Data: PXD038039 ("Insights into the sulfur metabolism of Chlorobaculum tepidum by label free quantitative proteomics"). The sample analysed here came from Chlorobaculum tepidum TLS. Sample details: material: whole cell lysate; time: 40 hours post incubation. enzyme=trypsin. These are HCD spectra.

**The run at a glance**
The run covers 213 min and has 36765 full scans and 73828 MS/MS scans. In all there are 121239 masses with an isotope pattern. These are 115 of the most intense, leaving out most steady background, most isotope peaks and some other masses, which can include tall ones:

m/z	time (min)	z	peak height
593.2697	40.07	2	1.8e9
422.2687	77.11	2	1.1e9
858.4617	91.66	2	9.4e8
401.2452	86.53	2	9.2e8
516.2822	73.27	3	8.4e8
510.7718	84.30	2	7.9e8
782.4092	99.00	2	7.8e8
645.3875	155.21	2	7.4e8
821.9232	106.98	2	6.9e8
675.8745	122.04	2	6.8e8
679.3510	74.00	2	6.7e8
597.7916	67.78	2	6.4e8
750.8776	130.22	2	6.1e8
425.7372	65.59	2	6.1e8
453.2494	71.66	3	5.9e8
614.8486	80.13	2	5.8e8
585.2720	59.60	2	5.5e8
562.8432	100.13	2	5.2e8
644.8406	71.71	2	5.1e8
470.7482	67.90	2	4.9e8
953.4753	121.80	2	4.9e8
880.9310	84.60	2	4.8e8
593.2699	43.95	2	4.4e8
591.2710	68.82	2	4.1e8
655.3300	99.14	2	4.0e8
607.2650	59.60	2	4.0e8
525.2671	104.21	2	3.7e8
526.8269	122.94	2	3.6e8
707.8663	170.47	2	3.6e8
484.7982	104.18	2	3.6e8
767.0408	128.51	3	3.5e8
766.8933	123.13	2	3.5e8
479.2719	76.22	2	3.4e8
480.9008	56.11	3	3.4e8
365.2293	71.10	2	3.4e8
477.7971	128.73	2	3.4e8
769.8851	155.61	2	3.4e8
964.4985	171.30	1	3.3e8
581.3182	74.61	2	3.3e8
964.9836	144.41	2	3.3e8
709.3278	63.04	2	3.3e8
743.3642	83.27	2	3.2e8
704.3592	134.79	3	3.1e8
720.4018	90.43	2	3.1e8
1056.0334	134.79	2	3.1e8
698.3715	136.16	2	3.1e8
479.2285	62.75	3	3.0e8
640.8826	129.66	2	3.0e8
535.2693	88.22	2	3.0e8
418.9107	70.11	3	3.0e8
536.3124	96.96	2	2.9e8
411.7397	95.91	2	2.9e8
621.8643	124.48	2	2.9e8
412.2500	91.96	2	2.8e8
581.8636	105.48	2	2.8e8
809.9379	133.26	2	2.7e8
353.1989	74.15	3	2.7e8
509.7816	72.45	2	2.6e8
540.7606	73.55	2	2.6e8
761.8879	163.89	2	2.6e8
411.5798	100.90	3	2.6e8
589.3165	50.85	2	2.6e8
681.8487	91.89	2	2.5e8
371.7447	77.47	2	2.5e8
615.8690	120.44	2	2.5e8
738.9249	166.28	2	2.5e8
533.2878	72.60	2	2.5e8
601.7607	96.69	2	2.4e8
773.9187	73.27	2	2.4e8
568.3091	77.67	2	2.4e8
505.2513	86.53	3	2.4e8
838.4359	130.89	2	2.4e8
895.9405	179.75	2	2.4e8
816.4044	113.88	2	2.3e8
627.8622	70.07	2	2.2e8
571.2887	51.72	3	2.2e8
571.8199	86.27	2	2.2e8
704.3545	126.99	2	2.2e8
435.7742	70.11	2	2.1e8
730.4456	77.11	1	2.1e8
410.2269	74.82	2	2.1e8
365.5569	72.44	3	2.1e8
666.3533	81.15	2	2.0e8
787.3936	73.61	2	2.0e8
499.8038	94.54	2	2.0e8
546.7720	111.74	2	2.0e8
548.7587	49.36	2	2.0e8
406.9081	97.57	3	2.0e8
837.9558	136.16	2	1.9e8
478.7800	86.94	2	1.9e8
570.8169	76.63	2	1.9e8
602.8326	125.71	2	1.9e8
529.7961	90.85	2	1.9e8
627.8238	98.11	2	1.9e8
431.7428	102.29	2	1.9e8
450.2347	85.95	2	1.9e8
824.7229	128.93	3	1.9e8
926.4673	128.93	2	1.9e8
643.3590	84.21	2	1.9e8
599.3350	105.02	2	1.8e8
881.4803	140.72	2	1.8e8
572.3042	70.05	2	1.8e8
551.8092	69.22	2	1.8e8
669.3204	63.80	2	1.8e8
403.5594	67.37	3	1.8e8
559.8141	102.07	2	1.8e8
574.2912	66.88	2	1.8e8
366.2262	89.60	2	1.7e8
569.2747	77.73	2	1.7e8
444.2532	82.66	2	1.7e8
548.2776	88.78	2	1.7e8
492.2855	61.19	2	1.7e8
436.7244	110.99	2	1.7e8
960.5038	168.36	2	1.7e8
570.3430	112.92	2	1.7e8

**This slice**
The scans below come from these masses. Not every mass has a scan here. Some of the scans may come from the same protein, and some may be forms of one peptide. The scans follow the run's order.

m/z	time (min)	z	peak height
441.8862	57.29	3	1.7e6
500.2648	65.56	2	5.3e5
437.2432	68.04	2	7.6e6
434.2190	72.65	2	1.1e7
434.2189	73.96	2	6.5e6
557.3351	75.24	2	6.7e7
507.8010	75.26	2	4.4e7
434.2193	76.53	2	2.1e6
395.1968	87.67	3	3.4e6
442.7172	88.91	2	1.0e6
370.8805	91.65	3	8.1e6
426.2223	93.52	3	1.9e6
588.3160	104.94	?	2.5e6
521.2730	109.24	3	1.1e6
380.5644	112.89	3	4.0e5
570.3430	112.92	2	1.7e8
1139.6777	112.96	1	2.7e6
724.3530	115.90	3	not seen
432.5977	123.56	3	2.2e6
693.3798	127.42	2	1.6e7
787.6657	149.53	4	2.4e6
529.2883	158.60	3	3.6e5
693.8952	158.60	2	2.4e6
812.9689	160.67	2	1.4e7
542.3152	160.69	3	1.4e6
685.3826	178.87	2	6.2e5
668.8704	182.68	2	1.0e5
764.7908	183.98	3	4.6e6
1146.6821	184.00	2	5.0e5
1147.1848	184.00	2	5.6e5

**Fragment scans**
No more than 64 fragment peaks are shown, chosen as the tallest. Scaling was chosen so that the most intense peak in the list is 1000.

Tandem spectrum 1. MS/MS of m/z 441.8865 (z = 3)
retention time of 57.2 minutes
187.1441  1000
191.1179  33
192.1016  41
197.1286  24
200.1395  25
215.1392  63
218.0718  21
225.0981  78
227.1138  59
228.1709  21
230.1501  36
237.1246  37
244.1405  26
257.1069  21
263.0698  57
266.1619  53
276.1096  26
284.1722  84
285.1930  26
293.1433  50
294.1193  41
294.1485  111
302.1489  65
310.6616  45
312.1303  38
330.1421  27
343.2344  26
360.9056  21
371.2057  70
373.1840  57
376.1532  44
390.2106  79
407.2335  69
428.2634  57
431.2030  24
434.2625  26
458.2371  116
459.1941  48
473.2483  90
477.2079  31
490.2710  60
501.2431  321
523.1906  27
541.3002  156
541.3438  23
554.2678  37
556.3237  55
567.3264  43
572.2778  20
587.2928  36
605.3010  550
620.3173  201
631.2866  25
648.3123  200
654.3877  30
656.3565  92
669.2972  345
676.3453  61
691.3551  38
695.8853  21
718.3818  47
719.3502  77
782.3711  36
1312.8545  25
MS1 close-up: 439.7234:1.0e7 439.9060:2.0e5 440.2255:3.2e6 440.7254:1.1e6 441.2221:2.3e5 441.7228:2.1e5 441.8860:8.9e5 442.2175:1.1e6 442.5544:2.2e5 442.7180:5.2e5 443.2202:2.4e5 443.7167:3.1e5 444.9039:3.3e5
Peak labels:
284.1722 → y2 +HK
371.2057 → y3 +S
458.2371 → y4 +S
605.3010 → y5 +F
676.3453 → y6 +A
244.1405 → b2 +SR
373.1840 → b3 +E
501.2431 → b4 +Q
648.3123 → b5 +F
719.3502 → b6 +A
266.1619 → y2-H2O
587.2928 → y5-H2O
294.1485 → y5-H2O++
227.1138 → b2-NH3
631.2866 → b5-NH3
473.2483 → a4
620.3173 → a5
691.3551 → a6
294.1193 → internal SSH-H2O
312.1303 → internal SSH
Assignment: SREQFAFSSHK
Estimated confidence: 99%
Source protein: Small ribosomal subunit protein uS10 (rpsJ, Q8KAH1)

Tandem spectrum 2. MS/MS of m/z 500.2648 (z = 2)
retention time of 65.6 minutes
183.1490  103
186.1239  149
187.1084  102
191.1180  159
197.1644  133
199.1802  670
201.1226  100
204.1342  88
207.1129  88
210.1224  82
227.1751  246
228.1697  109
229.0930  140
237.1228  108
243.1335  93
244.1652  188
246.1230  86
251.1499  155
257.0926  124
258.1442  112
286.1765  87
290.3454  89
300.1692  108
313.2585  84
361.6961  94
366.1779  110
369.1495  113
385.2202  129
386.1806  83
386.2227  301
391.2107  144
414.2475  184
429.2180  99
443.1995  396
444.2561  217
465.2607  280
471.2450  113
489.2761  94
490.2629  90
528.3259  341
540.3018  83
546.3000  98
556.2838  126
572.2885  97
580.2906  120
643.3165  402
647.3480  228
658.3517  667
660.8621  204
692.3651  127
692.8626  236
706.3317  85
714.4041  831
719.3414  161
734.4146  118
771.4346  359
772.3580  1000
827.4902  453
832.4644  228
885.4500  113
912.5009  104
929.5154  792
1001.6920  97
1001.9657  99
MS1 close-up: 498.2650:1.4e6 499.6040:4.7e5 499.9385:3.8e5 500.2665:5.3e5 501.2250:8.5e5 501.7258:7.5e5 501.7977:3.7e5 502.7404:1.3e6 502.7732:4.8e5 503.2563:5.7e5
Peak labels: no assignments
Assignment: no reliable match

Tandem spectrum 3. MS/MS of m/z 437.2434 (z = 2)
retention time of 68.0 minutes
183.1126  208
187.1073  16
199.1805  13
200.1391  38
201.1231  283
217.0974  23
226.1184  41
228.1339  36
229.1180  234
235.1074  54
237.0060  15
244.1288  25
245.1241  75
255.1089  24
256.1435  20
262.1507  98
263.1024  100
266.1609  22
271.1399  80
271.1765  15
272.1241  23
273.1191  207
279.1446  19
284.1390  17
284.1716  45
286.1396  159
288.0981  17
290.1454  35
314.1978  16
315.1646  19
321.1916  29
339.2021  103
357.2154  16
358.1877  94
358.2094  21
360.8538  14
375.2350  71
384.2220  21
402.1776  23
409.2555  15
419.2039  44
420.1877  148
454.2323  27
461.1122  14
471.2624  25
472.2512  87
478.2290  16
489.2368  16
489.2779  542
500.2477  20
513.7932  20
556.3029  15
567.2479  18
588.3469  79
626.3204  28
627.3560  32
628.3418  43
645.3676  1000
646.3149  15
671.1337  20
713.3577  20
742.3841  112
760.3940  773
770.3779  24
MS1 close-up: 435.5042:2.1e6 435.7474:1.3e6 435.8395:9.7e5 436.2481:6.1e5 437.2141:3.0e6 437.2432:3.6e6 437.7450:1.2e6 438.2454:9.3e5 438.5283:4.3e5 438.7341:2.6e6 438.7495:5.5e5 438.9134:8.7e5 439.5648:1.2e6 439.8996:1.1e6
Peak labels:
262.1507 → y2 +SR
375.2350 → y3 +L
489.2779 → y4 +N
588.3469 → y5 +V
645.3676 → y6 +G
760.3940 → y7 +D
229.1180 → b2 +LD
286.1396 → b3 +G
245.1241 → y2-NH3
358.2094 → y3-NH3
471.2624 → y4-H2O
472.2512 → y4-NH3
627.3560 → y6-H2O
628.3418 → y6-NH3
742.3841 → y7-H2O
201.1231 → a2
200.1391 → internal NL-CO
228.1339 → internal NL
271.1399 → internal GVN
272.1241 → internal DGV
315.1646 → internal NLS
384.2220 → internal GVNL
Assignment: LDGVNLSR
Estimated confidence: 99%
Source protein: Pentapeptide repeat family protein (CT0572, Q8KEW0)

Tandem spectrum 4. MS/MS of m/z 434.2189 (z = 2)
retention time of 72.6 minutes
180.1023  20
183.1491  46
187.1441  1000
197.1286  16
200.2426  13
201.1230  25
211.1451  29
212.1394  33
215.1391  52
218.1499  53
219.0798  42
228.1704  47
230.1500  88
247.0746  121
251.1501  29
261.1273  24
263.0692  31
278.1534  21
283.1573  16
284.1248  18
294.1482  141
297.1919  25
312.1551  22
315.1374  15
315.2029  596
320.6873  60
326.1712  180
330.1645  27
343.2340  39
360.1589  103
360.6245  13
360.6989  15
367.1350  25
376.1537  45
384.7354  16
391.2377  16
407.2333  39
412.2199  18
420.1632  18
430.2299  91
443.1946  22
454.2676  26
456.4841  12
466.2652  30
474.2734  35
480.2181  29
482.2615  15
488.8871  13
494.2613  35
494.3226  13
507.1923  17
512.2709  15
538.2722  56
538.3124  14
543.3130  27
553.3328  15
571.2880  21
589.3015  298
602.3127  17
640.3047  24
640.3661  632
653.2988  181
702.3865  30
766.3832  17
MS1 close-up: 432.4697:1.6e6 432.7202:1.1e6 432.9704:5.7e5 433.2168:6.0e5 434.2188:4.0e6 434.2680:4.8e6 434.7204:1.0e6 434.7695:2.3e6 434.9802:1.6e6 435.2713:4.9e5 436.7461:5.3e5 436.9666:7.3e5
Peak labels:
294.1482 → y2 +M[Oxidation]K
407.2333 → y3 +L
538.2722 → y4 +M
653.2988 → y5 +D
766.3832 → y6 +I
215.1391 → b2 +TI
330.1645 → b3 +D
230.1500 → y2-CH4SO
343.2340 → y3-CH4SO
474.2734 → y4-CH4SO
261.1273 → y4-NH3++
589.3015 → y5-CH4SO
702.3865 → y6-CH4SO
197.1286 → b2-H2O
312.1551 → b3-H2O
443.1946 → b4-H2O
187.1441 → a2
360.1589 → internal IDM
507.1923 → internal DMLM[Oxidation]
Assignment: TIDMLM[Oxidation]K
Estimated confidence: 75%
Not ruled out: TIDM[Oxidation]LMK 20%
The site of the modification is ambiguous.
Source protein: Small ribosomal subunit protein uS10 (rpsJ, Q8KAH1)

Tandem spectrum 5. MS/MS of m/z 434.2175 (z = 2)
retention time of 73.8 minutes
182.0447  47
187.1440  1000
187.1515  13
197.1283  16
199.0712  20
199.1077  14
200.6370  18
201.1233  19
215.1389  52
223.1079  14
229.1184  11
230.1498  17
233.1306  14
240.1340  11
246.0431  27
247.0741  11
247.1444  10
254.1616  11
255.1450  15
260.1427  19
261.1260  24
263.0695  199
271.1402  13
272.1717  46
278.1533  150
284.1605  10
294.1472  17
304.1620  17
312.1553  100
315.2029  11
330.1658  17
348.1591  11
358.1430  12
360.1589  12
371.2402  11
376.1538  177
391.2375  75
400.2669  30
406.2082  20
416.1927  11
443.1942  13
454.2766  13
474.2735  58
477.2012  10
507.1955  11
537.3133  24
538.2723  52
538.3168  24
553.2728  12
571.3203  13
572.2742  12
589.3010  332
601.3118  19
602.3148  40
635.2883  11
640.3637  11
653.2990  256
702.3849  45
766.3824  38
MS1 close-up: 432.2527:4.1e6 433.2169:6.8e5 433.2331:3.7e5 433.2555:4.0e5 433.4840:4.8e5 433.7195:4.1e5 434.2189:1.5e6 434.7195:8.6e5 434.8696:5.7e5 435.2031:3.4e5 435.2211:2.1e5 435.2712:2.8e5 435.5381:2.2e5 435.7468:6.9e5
Peak labels:
278.1533 → y2 +MK
391.2375 → y3 +L
538.2723 → y4 +M[Oxidation]
653.2990 → y5 +D
766.3824 → y6 +I
215.1389 → b2 +TI
330.1658 → b3 +D
477.2012 → b4 +M[Oxidation]
260.1427 → y2-H2O
261.1260 → y2-NH3
474.2735 → y4-CH4SO
589.3010 → y5-CH4SO
635.2883 → y5-H2O
702.3849 → y6-CH4SO
197.1283 → b2-H2O
312.1553 → b3-H2O
572.2742 → b5-H2O
187.1440 → a2
201.1233 → internal ID-CO
229.1184 → internal ID
263.0695 → internal DM[Oxidation]
376.1538 → internal IDM[Oxidation]
507.1955 → internal DM[Oxidation]LM
Assignment: TIDM[Oxidation]LMK
Estimated confidence: 99%
Source protein: Small ribosomal subunit protein uS10 (rpsJ, Q8KAH1)

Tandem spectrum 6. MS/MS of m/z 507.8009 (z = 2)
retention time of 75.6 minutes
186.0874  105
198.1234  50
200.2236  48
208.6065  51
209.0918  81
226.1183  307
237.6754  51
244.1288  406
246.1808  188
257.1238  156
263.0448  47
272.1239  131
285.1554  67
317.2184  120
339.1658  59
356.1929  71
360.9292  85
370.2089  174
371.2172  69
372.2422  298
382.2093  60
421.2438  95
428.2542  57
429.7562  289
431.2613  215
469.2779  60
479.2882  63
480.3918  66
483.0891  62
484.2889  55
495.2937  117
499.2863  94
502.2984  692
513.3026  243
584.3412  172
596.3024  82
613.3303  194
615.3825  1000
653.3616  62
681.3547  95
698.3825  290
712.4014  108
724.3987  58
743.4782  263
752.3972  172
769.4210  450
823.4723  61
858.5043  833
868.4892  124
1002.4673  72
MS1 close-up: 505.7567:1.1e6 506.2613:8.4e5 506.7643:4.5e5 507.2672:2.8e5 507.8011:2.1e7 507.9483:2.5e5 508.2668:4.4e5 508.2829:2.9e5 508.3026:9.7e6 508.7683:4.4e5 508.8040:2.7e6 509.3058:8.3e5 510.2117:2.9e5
Peak labels:
246.1808 → y2 +VK
712.4014 → b6
769.4210 → b7 +G
868.4892 → b8 +V
752.3972 → b7-NH3
499.2863 → prec-NH3++
Assignment: LRAEIEGVK
Estimated confidence: 40%
Not ruled out: something else 60%

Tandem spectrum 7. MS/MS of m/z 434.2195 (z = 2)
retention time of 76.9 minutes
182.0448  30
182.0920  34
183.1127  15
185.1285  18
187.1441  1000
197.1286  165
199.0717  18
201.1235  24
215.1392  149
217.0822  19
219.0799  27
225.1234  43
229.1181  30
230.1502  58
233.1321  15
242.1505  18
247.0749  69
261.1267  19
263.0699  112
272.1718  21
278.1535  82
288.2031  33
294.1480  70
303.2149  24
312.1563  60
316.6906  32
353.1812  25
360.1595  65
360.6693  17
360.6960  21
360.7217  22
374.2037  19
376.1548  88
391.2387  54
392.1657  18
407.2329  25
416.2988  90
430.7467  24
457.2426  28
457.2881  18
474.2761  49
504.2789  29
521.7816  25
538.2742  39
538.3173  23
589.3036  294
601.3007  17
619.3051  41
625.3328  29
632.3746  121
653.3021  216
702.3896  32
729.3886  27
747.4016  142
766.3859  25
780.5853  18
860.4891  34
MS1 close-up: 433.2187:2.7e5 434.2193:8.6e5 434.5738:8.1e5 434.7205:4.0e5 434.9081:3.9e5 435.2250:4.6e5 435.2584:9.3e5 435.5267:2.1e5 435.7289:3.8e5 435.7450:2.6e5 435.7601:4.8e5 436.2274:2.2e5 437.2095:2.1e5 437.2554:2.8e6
Same precursor as scan 5, but 3 min later. Recurring here: that scan's b2, y2, y3, y4, y5 and y6.
Peak labels:
278.1535 → y2 +MK
391.2387 → y3 +L
538.2742 → y4 +M[Oxidation]
653.3021 → y5 +D
766.3859 → y6 +I
215.1392 → b2 +TI
261.1267 → y2-NH3
474.2761 → y4-CH4SO
589.3036 → y5-CH4SO
702.3896 → y6-CH4SO
197.1286 → b2-H2O
312.1563 → b3-H2O
187.1441 → a2
201.1235 → internal ID-CO
229.1181 → internal ID
263.0699 → internal DM[Oxidation]
376.1548 → internal IDM[Oxidation]
392.1657 → internal M[Oxidation]LM
Assignment: TIDM[Oxidation]LMK
Estimated confidence: 80%
Not ruled out: TIDMLM[Oxidation]K 20%
The site of the modification is ambiguous.
Source protein: Small ribosomal subunit protein uS10 (rpsJ, Q8KAH1)
Looks chimeric with: ELQALDSEIRK (3+, m/z 434.57): y2 303.2149, y3 416.2988, y5 632.3746, y6 747.4016, y7 860.4891

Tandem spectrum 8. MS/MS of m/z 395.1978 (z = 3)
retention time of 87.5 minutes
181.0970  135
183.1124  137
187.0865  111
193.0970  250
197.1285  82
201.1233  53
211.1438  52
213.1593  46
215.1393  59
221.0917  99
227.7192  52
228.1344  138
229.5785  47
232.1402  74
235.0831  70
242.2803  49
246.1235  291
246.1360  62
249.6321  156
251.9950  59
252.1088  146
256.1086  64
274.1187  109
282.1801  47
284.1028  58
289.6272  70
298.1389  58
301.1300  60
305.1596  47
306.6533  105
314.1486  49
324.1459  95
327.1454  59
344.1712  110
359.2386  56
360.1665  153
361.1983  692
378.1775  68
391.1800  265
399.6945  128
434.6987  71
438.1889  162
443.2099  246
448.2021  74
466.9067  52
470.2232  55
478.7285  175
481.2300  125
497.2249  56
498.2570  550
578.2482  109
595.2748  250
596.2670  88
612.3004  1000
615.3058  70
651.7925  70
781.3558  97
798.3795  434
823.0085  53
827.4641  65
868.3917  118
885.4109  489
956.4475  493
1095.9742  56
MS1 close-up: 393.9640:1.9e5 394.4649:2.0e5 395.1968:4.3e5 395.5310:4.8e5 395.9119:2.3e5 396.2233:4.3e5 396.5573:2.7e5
Peak labels:
361.1983 → y2 +WR
498.2570 → y3 +H
249.6321 → y3++
612.3004 → y4 +N
306.6533 → y4++
798.3795 → y5 +W
399.6945 → y5++
885.4109 → y6 +S
443.2099 → y6++
956.4475 → y7 +A
478.7285 → y7++
228.1344 → b3 +AGV
344.1712 → y2-NH3
481.2300 → y3-NH3
595.2748 → y4-NH3
298.1389 → y4-NH3++
781.3558 → y5-NH3
391.1800 → y5-NH3++
868.3917 → y6-NH3
434.6987 → y6-NH3++
246.1235 → internal SW-CO
252.1088 → internal NH
256.1086 → internal SW-H2O
274.1187 → internal SW
301.1300 → internal WN
324.1459 → internal HW
438.1889 → internal WNH
Assignment: AGVASWNHWR
Estimated confidence: 99%
Source protein: Pentapeptide repeat family protein (CT0572, Q8KEW0)

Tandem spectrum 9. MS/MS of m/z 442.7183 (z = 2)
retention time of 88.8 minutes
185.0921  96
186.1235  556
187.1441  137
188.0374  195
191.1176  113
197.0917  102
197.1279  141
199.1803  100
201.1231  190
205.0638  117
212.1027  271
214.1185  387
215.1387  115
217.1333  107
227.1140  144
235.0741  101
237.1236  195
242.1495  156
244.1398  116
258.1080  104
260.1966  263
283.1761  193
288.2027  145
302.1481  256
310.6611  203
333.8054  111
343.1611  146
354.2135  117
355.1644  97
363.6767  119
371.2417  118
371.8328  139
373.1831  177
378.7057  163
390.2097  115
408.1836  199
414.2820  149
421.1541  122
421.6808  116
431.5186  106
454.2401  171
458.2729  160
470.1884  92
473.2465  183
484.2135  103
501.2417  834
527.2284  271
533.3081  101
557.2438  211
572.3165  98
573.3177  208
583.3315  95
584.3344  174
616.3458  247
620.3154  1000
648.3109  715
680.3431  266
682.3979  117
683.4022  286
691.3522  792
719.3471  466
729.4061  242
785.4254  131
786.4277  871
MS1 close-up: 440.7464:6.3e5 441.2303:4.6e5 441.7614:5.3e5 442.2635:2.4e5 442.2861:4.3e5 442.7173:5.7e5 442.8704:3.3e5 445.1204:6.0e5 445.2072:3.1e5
Relative to scan 1, this peptide measures about 439.22 Da lighter. The peaks in common include that scan's b2, b3, b4, b5 and b6. Shifted by that mass: scan 1's y6 to 237.1236 (y2 here).
Peak labels:
237.1236 → y2 +AF
244.1398 → b2 +SR
373.1831 → b3 +E
501.2417 → b4 +Q
648.3109 → b5 +F
719.3471 → b6 +A
227.1140 → b2-NH3
484.2135 → b4-NH3
473.2465 → a4
620.3154 → a5
691.3522 → a6
Assignment: SREQFAF
Estimated confidence: 98%
Source protein: Small ribosomal subunit protein uS10 (rpsJ, Q8KAH1)

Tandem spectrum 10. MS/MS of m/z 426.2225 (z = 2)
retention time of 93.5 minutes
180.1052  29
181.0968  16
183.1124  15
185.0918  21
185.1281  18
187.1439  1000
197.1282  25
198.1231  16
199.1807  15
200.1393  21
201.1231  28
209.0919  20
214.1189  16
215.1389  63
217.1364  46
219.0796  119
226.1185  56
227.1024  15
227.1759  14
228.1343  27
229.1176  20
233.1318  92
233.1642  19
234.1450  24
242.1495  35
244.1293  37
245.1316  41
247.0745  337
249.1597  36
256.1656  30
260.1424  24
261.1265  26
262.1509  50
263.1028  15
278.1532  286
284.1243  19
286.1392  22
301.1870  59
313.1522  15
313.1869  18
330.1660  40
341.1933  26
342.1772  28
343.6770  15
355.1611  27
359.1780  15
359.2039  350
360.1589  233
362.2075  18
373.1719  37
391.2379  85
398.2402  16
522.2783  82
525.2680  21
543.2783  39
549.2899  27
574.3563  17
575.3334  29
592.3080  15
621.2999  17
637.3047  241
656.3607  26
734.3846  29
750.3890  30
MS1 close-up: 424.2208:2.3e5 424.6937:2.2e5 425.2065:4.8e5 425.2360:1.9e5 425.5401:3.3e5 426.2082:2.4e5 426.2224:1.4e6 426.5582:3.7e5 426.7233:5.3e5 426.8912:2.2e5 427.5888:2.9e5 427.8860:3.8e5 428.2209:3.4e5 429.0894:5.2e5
Relative to scan 5, the neutral mass is about 15.99 Da lighter. Shared peaks include that scan's b2, b3, y2 and y3. Moved by the same mass: scan 5's y4 to 522.2783, y5 to 637.3047, y6 to 750.3890.
Peak labels:
278.1532 → y2 +MK
391.2379 → y3 +L
522.2783 → y4 +M
637.3047 → y5 +D
750.3890 → y6 +I
215.1389 → b2 +TI
330.1660 → b3 +D
260.1424 → y2-H2O
261.1265 → y2-NH3
197.1282 → b2-H2O
187.1439 → a2
201.1231 → internal ID-CO
217.1364 → internal ML-CO
219.0796 → internal DM-CO
229.1176 → internal ID
245.1316 → internal ML
247.0745 → internal DM
360.1589 → internal IDM
Assignment: TIDMLMK
Estimated confidence: 99%
Source protein: Small ribosomal subunit protein uS10 (rpsJ, Q8KAH1)
Looks chimeric with: GIDKELFDPSR (3+, m/z 426.22): y2 262.1509, b3 286.1392, y3 359.2039, b5 543.2783, y5 621.2999, b6 656.3607, y6 734.3846

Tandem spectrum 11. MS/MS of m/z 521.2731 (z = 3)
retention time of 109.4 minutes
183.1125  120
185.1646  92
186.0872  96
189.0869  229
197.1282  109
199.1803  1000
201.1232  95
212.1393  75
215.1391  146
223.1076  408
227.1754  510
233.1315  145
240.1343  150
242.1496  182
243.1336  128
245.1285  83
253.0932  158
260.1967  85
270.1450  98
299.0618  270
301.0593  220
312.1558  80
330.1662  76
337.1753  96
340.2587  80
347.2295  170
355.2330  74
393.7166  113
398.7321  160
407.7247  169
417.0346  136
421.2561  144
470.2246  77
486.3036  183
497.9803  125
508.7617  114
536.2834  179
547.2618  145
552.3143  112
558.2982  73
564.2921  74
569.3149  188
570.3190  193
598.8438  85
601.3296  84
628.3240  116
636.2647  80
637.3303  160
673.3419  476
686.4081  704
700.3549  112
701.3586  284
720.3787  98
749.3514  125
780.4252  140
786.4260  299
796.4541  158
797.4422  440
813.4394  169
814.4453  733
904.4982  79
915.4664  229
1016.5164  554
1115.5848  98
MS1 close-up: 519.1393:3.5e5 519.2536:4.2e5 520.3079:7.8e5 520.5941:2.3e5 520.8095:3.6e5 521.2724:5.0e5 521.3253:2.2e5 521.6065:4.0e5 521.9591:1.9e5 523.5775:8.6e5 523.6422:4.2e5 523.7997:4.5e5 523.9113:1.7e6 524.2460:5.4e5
Peak labels:
421.2561 → y3 +FVR
536.2834 → y4 +D
673.3419 → y5 +H
337.1753 → y5++
786.4260 → y6 +I
393.7166 → y6++
915.4664 → y7 +E
1016.5164 → y8 +T
508.7617 → y8++
1115.5848 → y9 +V
558.2982 → y9++
637.3303 → y11++ +GT
189.0869 → b2 +ST
270.1450 → b3-H2O
628.3240 → b7-H2O
312.1558 → internal VTE-H2O
330.1662 → internal VTE
Assignment: STVGTVTEIHDFVR selected as M+1
Estimated confidence: 90%
Source protein: UvrABC system protein A (uvrA1, Q8KBU3)

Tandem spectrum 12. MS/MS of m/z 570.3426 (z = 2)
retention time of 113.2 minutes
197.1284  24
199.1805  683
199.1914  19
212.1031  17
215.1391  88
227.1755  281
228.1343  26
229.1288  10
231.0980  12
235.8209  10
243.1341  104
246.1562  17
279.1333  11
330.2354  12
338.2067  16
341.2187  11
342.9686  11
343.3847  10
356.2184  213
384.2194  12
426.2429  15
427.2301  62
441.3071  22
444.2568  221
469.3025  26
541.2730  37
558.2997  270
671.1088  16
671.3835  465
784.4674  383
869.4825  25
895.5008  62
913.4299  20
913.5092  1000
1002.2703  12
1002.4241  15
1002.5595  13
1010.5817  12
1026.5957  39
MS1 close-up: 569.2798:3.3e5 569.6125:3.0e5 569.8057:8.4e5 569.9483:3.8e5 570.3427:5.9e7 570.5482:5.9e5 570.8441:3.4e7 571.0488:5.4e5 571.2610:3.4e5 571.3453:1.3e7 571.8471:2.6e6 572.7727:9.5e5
Peak labels:
246.1562 → y2 +AR
444.2568 → y4 +PT
558.2997 → y5 +N
671.3835 → y6 +I
784.4674 → y7 +I
913.5092 → y8 +E
1026.5957 → y9 +I
227.1755 → b2 +LI
356.2184 → b3 +E
469.3025 → b4 +I
229.1288 → y2-NH3
426.2429 → y4-H2O
427.2301 → y4-NH3
541.2730 → y5-NH3
895.5008 → y8-H2O
338.2067 → b3-H2O
199.1805 → a2
441.3071 → a4
212.1031 → internal NP
215.1391 → internal IE-CO
228.1343 → internal IN
243.1341 → internal IE
341.2187 → internal IIN
Assignment: LIEIINPTAR
Estimated confidence: 99%
Source protein: Small ribosomal subunit protein uS10 (rpsJ, Q8KAH1)

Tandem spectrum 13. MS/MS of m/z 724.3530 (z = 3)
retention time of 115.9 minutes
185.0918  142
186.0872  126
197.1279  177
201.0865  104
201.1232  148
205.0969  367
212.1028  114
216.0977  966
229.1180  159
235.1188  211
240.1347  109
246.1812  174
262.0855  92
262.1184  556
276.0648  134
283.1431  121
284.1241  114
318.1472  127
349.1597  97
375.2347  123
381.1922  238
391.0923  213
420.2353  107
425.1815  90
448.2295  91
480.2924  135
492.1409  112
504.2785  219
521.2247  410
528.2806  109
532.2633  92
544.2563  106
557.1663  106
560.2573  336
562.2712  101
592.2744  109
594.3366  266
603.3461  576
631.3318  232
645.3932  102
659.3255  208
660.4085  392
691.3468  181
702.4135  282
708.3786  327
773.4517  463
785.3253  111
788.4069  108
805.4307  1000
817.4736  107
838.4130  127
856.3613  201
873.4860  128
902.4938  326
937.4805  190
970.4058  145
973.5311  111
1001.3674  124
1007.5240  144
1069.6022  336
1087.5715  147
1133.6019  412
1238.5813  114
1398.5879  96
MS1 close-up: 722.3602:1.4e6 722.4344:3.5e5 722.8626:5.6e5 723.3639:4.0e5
Peak labels:
375.2347 → y3 +SLR
504.2785 → y4 +E
603.3461 → y5 +V
702.4135 → y6 +V
773.4517 → y7 +A
902.4938 → y8 +E
973.5311 → y9 +A
1087.5715 → y10 +N
229.1180 → b2 +LD
1398.5879 → b14
201.1232 → a2
Assignment: LDPPGNSM[Oxidation]QGANAEAVVESLR
Estimated confidence: 90%
Source protein: Pentapeptide repeat family protein (CT0572, Q8KEW0)

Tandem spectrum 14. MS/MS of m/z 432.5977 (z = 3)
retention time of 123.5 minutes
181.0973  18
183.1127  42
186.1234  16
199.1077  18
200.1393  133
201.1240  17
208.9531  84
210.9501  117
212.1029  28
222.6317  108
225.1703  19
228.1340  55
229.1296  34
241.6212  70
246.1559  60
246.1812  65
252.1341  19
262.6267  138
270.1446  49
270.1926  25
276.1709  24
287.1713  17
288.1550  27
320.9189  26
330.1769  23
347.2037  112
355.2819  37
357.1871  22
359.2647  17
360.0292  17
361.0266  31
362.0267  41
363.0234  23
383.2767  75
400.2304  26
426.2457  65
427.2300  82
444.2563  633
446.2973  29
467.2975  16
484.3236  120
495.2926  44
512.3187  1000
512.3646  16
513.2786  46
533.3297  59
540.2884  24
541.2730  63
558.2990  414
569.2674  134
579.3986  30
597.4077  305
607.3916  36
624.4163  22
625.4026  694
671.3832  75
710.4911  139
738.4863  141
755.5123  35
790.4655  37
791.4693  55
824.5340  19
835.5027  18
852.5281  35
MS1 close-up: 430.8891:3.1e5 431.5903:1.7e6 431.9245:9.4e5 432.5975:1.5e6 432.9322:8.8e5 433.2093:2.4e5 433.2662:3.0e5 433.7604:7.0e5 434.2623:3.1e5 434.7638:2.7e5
Relative to scan 12, the neutral mass is about 156.10 Da heavier. Recurring here: that scan's y2, y4, y5 and y6. Shifted by that mass: scan 12's b2 to 383.2767 (b3 here), b3 to 512.3187 (b4 here), b4 to 625.4026 (b5 here).
Peak labels:
246.1559 → y2 +AR
347.2037 → y3 +T
444.2563 → y4 +P
222.6317 → y4++
558.2990 → y5 +N
671.3832 → y6 +I
270.1926 → b2 +RL
383.2767 → b3 +I
512.3187 → b4 +E
625.4026 → b5 +I
738.4863 → b6 +I
852.5281 → b7 +N
229.1296 → y2-NH3
330.1769 → y3-NH3
426.2457 → y4-H2O
427.2300 → y4-NH3
540.2884 → y5-H2O
541.2730 → y5-NH3
495.2926 → b4-NH3
607.3916 → b5-H2O
835.5027 → b7-NH3
355.2819 → a3
484.3236 → a4
597.4077 → a5
710.4911 → a6
824.5340 → a7
181.0973 → internal PT-H2O
199.1077 → internal PT
212.1029 → internal NP
252.1341 → internal PTA-H2O
270.1446 → internal PTA
Assignment: RLIEIINPTAR
Estimated confidence: 99%
Source protein: Small ribosomal subunit protein uS10 (rpsJ, Q8KAH1)
Looks chimeric with: NIFKGSISSIVK (3+, m/z 431.59): b2 228.1340, y2 246.1812, y3 359.2647, y4 446.2973, y5 533.3297, y8 790.4655

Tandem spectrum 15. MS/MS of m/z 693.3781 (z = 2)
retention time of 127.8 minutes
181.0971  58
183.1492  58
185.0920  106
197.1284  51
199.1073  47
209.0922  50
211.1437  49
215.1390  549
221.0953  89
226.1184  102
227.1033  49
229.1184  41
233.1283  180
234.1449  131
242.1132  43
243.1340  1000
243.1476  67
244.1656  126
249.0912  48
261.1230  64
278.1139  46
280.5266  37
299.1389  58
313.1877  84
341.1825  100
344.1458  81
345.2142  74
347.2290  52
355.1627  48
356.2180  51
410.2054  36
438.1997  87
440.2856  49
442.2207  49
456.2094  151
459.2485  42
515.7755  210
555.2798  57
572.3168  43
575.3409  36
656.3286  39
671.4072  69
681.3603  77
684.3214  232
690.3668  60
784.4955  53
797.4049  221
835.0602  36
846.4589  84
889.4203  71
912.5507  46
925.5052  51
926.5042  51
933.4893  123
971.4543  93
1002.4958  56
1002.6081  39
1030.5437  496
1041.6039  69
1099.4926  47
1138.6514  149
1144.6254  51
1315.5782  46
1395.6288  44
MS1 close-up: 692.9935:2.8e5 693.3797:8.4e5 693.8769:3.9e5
Peak labels:
234.1449 → y2 +KS
347.2290 → y3 +I
575.3409 → y5 +VE
690.3668 → y6 +D
846.4589 → y8 +GV
933.4893 → y9 +S
1030.5437 → y10 +P
515.7755 → y10++
572.3168 → y11++ +L
243.1340 → b2 +LE
356.2180 → b3 +L
459.2485 → y4-NH3
215.1390 → a2
183.1492 → internal LP-CO
185.0920 → internal PS
211.1437 → internal LP
229.1184 → internal VE
242.1132 → internal PSG
341.1825 → internal PSGV
344.1458 → internal DVE
456.2094 → internal PSGVD
555.2798 → internal PSGVDV
Assignment: LELPSGVDVEIKS
Estimated confidence: 99%
Source protein: Small ribosomal subunit protein uS10 (rpsJ, Q8KAH1)
Looks chimeric with: M[Oxidation]TPEQLAAAITPK (2+, m/z 693.87): y2 244.1656, b2 249.0912, y3 345.2142, y7 671.4072, y8 784.4955, y9 912.5507, y11 1138.6514

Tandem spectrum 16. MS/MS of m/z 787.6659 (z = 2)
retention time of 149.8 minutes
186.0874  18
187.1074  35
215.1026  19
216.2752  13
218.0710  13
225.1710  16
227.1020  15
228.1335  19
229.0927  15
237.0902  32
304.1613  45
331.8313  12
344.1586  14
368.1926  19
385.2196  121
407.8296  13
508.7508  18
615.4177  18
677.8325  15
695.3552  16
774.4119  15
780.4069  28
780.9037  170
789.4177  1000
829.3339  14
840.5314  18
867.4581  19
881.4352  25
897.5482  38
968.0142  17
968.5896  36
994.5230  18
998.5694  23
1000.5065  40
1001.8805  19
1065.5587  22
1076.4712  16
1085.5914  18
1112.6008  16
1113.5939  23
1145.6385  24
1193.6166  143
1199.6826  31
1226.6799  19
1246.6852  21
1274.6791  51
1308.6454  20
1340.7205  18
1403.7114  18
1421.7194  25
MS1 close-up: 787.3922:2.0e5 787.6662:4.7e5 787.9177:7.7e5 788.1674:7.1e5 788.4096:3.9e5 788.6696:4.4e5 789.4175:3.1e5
Peak labels: no assignments
Assignment: no peptide assigned

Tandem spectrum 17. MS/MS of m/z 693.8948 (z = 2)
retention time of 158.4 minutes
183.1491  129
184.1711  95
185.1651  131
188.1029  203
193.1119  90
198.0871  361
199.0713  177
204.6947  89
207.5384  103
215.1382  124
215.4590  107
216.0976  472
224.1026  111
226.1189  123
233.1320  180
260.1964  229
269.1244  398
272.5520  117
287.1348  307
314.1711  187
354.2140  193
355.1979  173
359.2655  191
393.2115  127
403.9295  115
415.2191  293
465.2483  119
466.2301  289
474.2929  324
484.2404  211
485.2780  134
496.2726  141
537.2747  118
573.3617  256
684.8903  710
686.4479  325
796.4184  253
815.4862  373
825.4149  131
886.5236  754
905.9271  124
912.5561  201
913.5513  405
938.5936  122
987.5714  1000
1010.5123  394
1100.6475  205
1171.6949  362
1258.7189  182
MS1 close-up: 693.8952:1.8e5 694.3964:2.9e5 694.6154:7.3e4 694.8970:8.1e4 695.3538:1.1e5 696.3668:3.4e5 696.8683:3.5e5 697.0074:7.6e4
Peak labels:
260.1964 → y2 +LK
359.2655 → y3 +V
474.2929 → y4 +D
573.3617 → y5 +V
686.4479 → y6 +L
815.4862 → y7 +E
886.5236 → y8 +A
987.5714 → y9 +T
1100.6475 → y10 +L
1171.6949 → y11 +A
1258.7189 → y12 +S
216.0976 → b2 +QS
287.1348 → b3 +A
198.0871 → b2-H2O
199.0713 → b2-NH3
269.1244 → b3-H2O
484.2404 → b5-NH3
796.4184 → b8-H2O
1010.5123 → b10-H2O
188.1029 → a2
684.8903 → prec-H2O++
215.1382 → internal LT
314.1711 → internal AEL
415.2191 → internal LTAE
Assignment: QSALTAELVDVLK
Estimated confidence: 99%
Source protein: Pentapeptide repeat family protein (CT0572, Q8KEW0)

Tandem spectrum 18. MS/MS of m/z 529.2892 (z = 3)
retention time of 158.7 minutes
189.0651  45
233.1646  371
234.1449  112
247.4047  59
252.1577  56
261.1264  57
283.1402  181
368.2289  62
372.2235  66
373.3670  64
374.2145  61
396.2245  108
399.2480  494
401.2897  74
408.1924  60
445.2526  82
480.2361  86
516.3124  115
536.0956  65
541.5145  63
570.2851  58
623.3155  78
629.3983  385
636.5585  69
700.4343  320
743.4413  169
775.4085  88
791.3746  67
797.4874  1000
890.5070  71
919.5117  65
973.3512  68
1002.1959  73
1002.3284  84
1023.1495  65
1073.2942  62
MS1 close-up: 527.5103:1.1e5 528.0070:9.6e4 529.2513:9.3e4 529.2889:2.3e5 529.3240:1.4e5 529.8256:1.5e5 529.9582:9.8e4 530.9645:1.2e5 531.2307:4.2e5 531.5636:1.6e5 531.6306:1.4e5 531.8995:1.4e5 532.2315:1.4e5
Peak labels:
234.1449 → y2 +SK
743.4413 → y6
372.2235 → y6++
890.5070 → y7 +F
Assignment: AAM[Oxidation]LVGHFPWLLSK
Estimated confidence: 60%
Not ruled out: something else 40%
Source protein: Pentapeptide repeat family protein (CT0572, Q8KEW0), if the peptide is right

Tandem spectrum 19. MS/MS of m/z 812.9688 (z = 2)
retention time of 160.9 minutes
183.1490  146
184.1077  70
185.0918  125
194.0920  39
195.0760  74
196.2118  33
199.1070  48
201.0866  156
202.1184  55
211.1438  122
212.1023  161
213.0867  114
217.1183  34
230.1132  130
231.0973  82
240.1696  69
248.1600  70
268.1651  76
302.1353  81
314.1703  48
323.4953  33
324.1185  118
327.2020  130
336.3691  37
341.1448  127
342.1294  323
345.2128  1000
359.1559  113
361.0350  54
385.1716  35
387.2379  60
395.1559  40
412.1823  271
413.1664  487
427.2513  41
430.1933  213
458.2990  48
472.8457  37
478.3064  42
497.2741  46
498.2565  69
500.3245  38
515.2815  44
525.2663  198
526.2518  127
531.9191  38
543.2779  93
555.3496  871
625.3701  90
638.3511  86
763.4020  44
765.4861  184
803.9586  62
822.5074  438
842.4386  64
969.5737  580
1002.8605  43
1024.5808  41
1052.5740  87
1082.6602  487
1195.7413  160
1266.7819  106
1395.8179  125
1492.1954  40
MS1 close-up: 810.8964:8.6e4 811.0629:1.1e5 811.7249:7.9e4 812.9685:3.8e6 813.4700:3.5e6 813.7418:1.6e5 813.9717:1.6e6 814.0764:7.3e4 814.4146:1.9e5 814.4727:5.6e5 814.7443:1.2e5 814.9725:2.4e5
Peak labels:
248.1600 → y2 +TK
345.2128 → y3 +P
458.2990 → y4 +L
555.3496 → y5 +P
765.4861 → y7 +PI
822.5074 → y8 +G
969.5737 → y9 +F
1082.6602 → y10 +I
1195.7413 → y11 +I
1266.7819 → y12 +A
1395.8179 → y13 +E
230.1132 → b2 +QT
359.1559 → b3 +E
430.1933 → b4 +A
543.2779 → b5 +I
327.2020 → y3-H2O
212.1023 → b2-H2O
213.0867 → b2-NH3
341.1448 → b3-H2O
342.1294 → b3-NH3
412.1823 → b4-H2O
413.1664 → b4-NH3
525.2663 → b5-H2O
526.2518 → b5-NH3
638.3511 → b6-H2O
842.4386 → b8-H2O
1052.5740 → b10-H2O
202.1184 → a2
515.2815 → a5
803.9586 → prec-H2O++
183.1490 → internal PI-CO
199.1070 → internal PT
201.0866 → internal EA
211.1438 → internal PI
231.0973 → internal TE
268.1651 → internal GPI
302.1353 → internal TEA
314.1703 → internal EAI
427.2513 → internal EAII
Assignment: QTEAIIFGPIPLPTK
Estimated confidence: 99%
Source protein: Small ribosomal subunit protein uS10 (rpsJ, Q8KAH1)

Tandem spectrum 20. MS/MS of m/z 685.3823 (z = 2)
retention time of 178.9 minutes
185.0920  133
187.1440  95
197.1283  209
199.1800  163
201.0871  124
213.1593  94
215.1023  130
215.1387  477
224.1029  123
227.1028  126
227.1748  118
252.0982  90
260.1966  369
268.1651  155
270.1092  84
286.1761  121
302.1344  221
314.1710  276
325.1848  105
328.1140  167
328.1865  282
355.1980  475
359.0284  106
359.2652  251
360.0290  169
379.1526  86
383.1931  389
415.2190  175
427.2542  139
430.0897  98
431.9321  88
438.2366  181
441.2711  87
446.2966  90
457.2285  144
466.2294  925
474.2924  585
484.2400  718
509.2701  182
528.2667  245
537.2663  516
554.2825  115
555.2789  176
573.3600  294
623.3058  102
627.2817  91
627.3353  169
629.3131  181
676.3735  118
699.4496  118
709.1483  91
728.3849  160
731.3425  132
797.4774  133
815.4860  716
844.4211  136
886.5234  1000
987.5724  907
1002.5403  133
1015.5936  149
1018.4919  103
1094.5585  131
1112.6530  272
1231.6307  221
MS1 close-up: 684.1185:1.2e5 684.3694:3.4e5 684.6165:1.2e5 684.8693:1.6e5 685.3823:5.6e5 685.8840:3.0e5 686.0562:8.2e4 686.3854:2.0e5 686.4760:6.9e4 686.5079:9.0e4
Compared with scan 17, the neutral mass is about 17.03 Da lighter. Recurring here: that scan's y2, y3, y4, y5, y7, y8 and y9. Moved by the same mass: that scan's b3 to 270.1092.
Peak labels:
260.1966 → y2 +LK
359.2652 → y3 +V
474.2924 → y4 +D
573.3600 → y5 +V
815.4860 → y7 +EL
886.5234 → y8 +A
987.5724 → y9 +T
270.1092 → b3 +[Gln->pyro-Glu]-QSA
383.1931 → b4 +L
484.2400 → b5 +T
555.2789 → b6 +A
797.4774 → y7-H2O
252.0982 → b3-H2O
466.2294 → b5-H2O
537.2663 → b6-H2O
355.1980 → a4
676.3735 → prec-H2O++
187.1440 → internal LT-CO
197.1283 → internal LT-H2O
201.0871 → internal AE
213.1593 → internal LV
215.1023 → internal VD
215.1387 → internal LT
268.1651 → internal ALT-H2O
286.1761 → internal ALT
302.1344 → internal TAE
314.1710 → internal AEL
328.1865 → internal LVD
415.2190 → internal LTAE
427.2542 → internal LVDV
457.2285 → internal ELVD
Assignment: [Gln->pyro-Glu]-QSALTAELVDVLK
Estimated confidence: 99%
Source protein: Pentapeptide repeat family protein (CT0572, Q8KEW0)
Looks chimeric with: KIMDEGGLVPDDLIISLVK (3+, m/z 685.72): y4 446.2966, b7 731.3425, b8 844.4211, y10 1112.6530

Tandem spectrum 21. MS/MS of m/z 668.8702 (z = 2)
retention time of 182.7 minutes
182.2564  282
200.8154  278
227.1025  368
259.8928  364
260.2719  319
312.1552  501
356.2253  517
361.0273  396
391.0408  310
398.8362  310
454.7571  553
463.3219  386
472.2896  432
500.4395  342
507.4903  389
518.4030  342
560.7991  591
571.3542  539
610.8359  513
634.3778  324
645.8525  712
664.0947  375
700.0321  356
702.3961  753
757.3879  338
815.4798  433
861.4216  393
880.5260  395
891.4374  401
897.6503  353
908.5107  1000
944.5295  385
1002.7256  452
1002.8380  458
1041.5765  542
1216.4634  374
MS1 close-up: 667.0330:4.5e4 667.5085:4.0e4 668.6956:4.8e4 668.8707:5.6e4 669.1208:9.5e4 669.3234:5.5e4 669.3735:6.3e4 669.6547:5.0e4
Peak labels: no assignments
Assignment: unidentified

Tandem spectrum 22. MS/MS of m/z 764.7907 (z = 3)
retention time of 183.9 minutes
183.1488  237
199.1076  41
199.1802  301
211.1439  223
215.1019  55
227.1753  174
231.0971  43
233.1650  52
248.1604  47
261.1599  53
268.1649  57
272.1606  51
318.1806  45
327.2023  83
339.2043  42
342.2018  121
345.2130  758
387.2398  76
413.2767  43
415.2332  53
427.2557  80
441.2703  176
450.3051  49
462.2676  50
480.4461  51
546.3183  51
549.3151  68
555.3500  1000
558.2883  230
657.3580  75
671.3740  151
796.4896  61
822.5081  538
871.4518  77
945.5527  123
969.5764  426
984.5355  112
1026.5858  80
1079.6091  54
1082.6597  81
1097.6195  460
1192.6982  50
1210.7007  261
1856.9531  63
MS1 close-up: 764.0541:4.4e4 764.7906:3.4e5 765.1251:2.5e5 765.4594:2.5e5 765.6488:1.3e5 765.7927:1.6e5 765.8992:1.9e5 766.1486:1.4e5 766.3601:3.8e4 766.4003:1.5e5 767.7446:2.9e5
Against scan 19, the neutral mass is about 667.43 Da heavier. The peaks in common include that scan's y2, y3, y5, y8, y9 and y10. Shifted by that mass: that scan's b3 to 1026.5858 (b9 here), b4 to 1097.6195 (b10 here), b5 to 1210.7007 (b11 here).
Peak labels:
248.1604 → y2 +TK
345.2130 → y3 +P
555.3500 → y5 +PL
822.5081 → y8 +GPI
969.5764 → y9 +F
1082.6597 → y10 +I
227.1753 → b2 +II
342.2018 → b3 +D
441.2703 → b4 +V
796.4896 → b7 +VKQ
1026.5858 → b9 +TE
1097.6195 → b10 +A
549.3151 → b10++
1210.7007 → b11 +I
327.2023 → y3-H2O
1079.6091 → b10-H2O
1192.6982 → b11-H2O
199.1802 → a2
413.2767 → a4
183.1488 → internal PI-CO
199.1076 → internal PT
211.1439 → internal PI
215.1019 → internal DV
231.0971 → internal TE
233.1650 → internal IF-CO
261.1599 → internal IF
268.1649 → internal GPI
318.1806 → internal IFG
415.2332 → internal IFGP
427.2557 → internal IDVV
Assignment: IIDVVKQTEAIIFGPIPLPTK
Estimated confidence: 99%
Source protein: Small ribosomal subunit protein uS10 (rpsJ, Q8KAH1)

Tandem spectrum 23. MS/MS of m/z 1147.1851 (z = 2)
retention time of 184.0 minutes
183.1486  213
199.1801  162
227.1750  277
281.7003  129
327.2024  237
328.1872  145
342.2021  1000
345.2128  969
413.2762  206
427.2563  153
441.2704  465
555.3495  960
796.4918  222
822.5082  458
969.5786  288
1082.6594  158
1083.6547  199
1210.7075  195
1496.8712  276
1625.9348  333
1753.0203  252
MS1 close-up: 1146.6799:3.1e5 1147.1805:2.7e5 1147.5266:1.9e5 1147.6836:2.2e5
Peak labels:
345.2128 → y3 +PTK
555.3495 → y5 +PL
822.5082 → y8 +GPI
969.5786 → y9 +F
1082.6594 → y10 +I
1496.8712 → y14
1753.0203 → y16 +KQ
227.1750 → b2 +II
342.2021 → b3 +D
441.2704 → b4 +V
796.4918 → b7 +VKQ
1210.7075 → b11
327.2024 → y3-H2O
328.1872 → y3-NH3
199.1801 → a2
413.2762 → a4
427.2563 → internal IDVV
1083.6547 → y10 isotope
Assignment: IIDVVKQTEAIIFGPIPLPTK selected as M+1
Estimated confidence: 99%
Source protein: Small ribosomal subunit protein uS10 (rpsJ, Q8KAH1)

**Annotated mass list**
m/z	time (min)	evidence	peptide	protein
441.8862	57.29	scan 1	SREQFAFSSHK	rpsJ
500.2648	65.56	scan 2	unlabelled	-
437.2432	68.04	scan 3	LDGVNLSR	Pentapeptide repeat family protein (Q8KEW0)
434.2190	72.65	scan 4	TIDMLM[Oxidation]K (site uncertain)	rpsJ
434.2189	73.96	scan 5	TIDM[Oxidation]LMK	rpsJ
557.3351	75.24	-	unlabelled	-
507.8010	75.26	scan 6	LRAEIEGVK (only a guess)	-
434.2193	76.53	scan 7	TIDM[Oxidation]LMK (site uncertain)	rpsJ
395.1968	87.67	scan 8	AGVASWNHWR	Pentapeptide repeat family protein (Q8KEW0)
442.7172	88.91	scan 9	SREQFAF	rpsJ
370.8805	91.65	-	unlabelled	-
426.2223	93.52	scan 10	TIDMLMK	rpsJ
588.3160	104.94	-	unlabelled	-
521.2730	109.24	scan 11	STVGTVTEIHDFVR selected as M+1	uvrA1
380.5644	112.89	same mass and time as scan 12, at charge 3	LIEIINPTAR	rpsJ
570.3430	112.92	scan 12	LIEIINPTAR	rpsJ
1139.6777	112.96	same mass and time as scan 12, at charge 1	LIEIINPTAR	rpsJ
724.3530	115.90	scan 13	LDPPGNSM[Oxidation]QGANAEAVVESLR	Pentapeptide repeat family protein (Q8KEW0)
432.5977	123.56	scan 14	RLIEIINPTAR	rpsJ
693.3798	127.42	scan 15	LELPSGVDVEIKS	rpsJ
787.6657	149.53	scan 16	unlabelled	-
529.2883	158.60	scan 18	AAM[Oxidation]LVGHFPWLLSK (uncertain)	Pentapeptide repeat family protein (Q8KEW0), if the peptide is right
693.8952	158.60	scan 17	QSALTAELVDVLK	Pentapeptide repeat family protein (Q8KEW0)
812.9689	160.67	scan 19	QTEAIIFGPIPLPTK	rpsJ
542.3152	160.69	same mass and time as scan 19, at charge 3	QTEAIIFGPIPLPTK	rpsJ
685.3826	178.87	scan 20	[Gln->pyro-Glu]-QSALTAELVDVLK	Pentapeptide repeat family protein (Q8KEW0)
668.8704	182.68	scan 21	unlabelled	-
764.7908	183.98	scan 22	IIDVVKQTEAIIFGPIPLPTK	rpsJ
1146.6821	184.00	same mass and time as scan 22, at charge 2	IIDVVKQTEAIIFGPIPLPTK	rpsJ
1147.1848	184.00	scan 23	IIDVVKQTEAIIFGPIPLPTK selected as M+1	rpsJ

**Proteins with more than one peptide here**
- Scans 1, 4, 5, 7, 9, 10, 12, 14, 15, 19, 22 and 23: 8 peptides of Small ribosomal subunit protein uS10 (rpsJ, Q8KAH1). These scans cover residues 26-46 and 62-103 of its 103 residues.
- Scans 3, 8, 13, 17 and 20: 4 peptides of Pentapeptide repeat family protein (CT0572, Q8KEW0). These scans cover residues 12-21, 81-88, 123-143 and 341-353 of its 359 residues. Scan 18 may belong here too.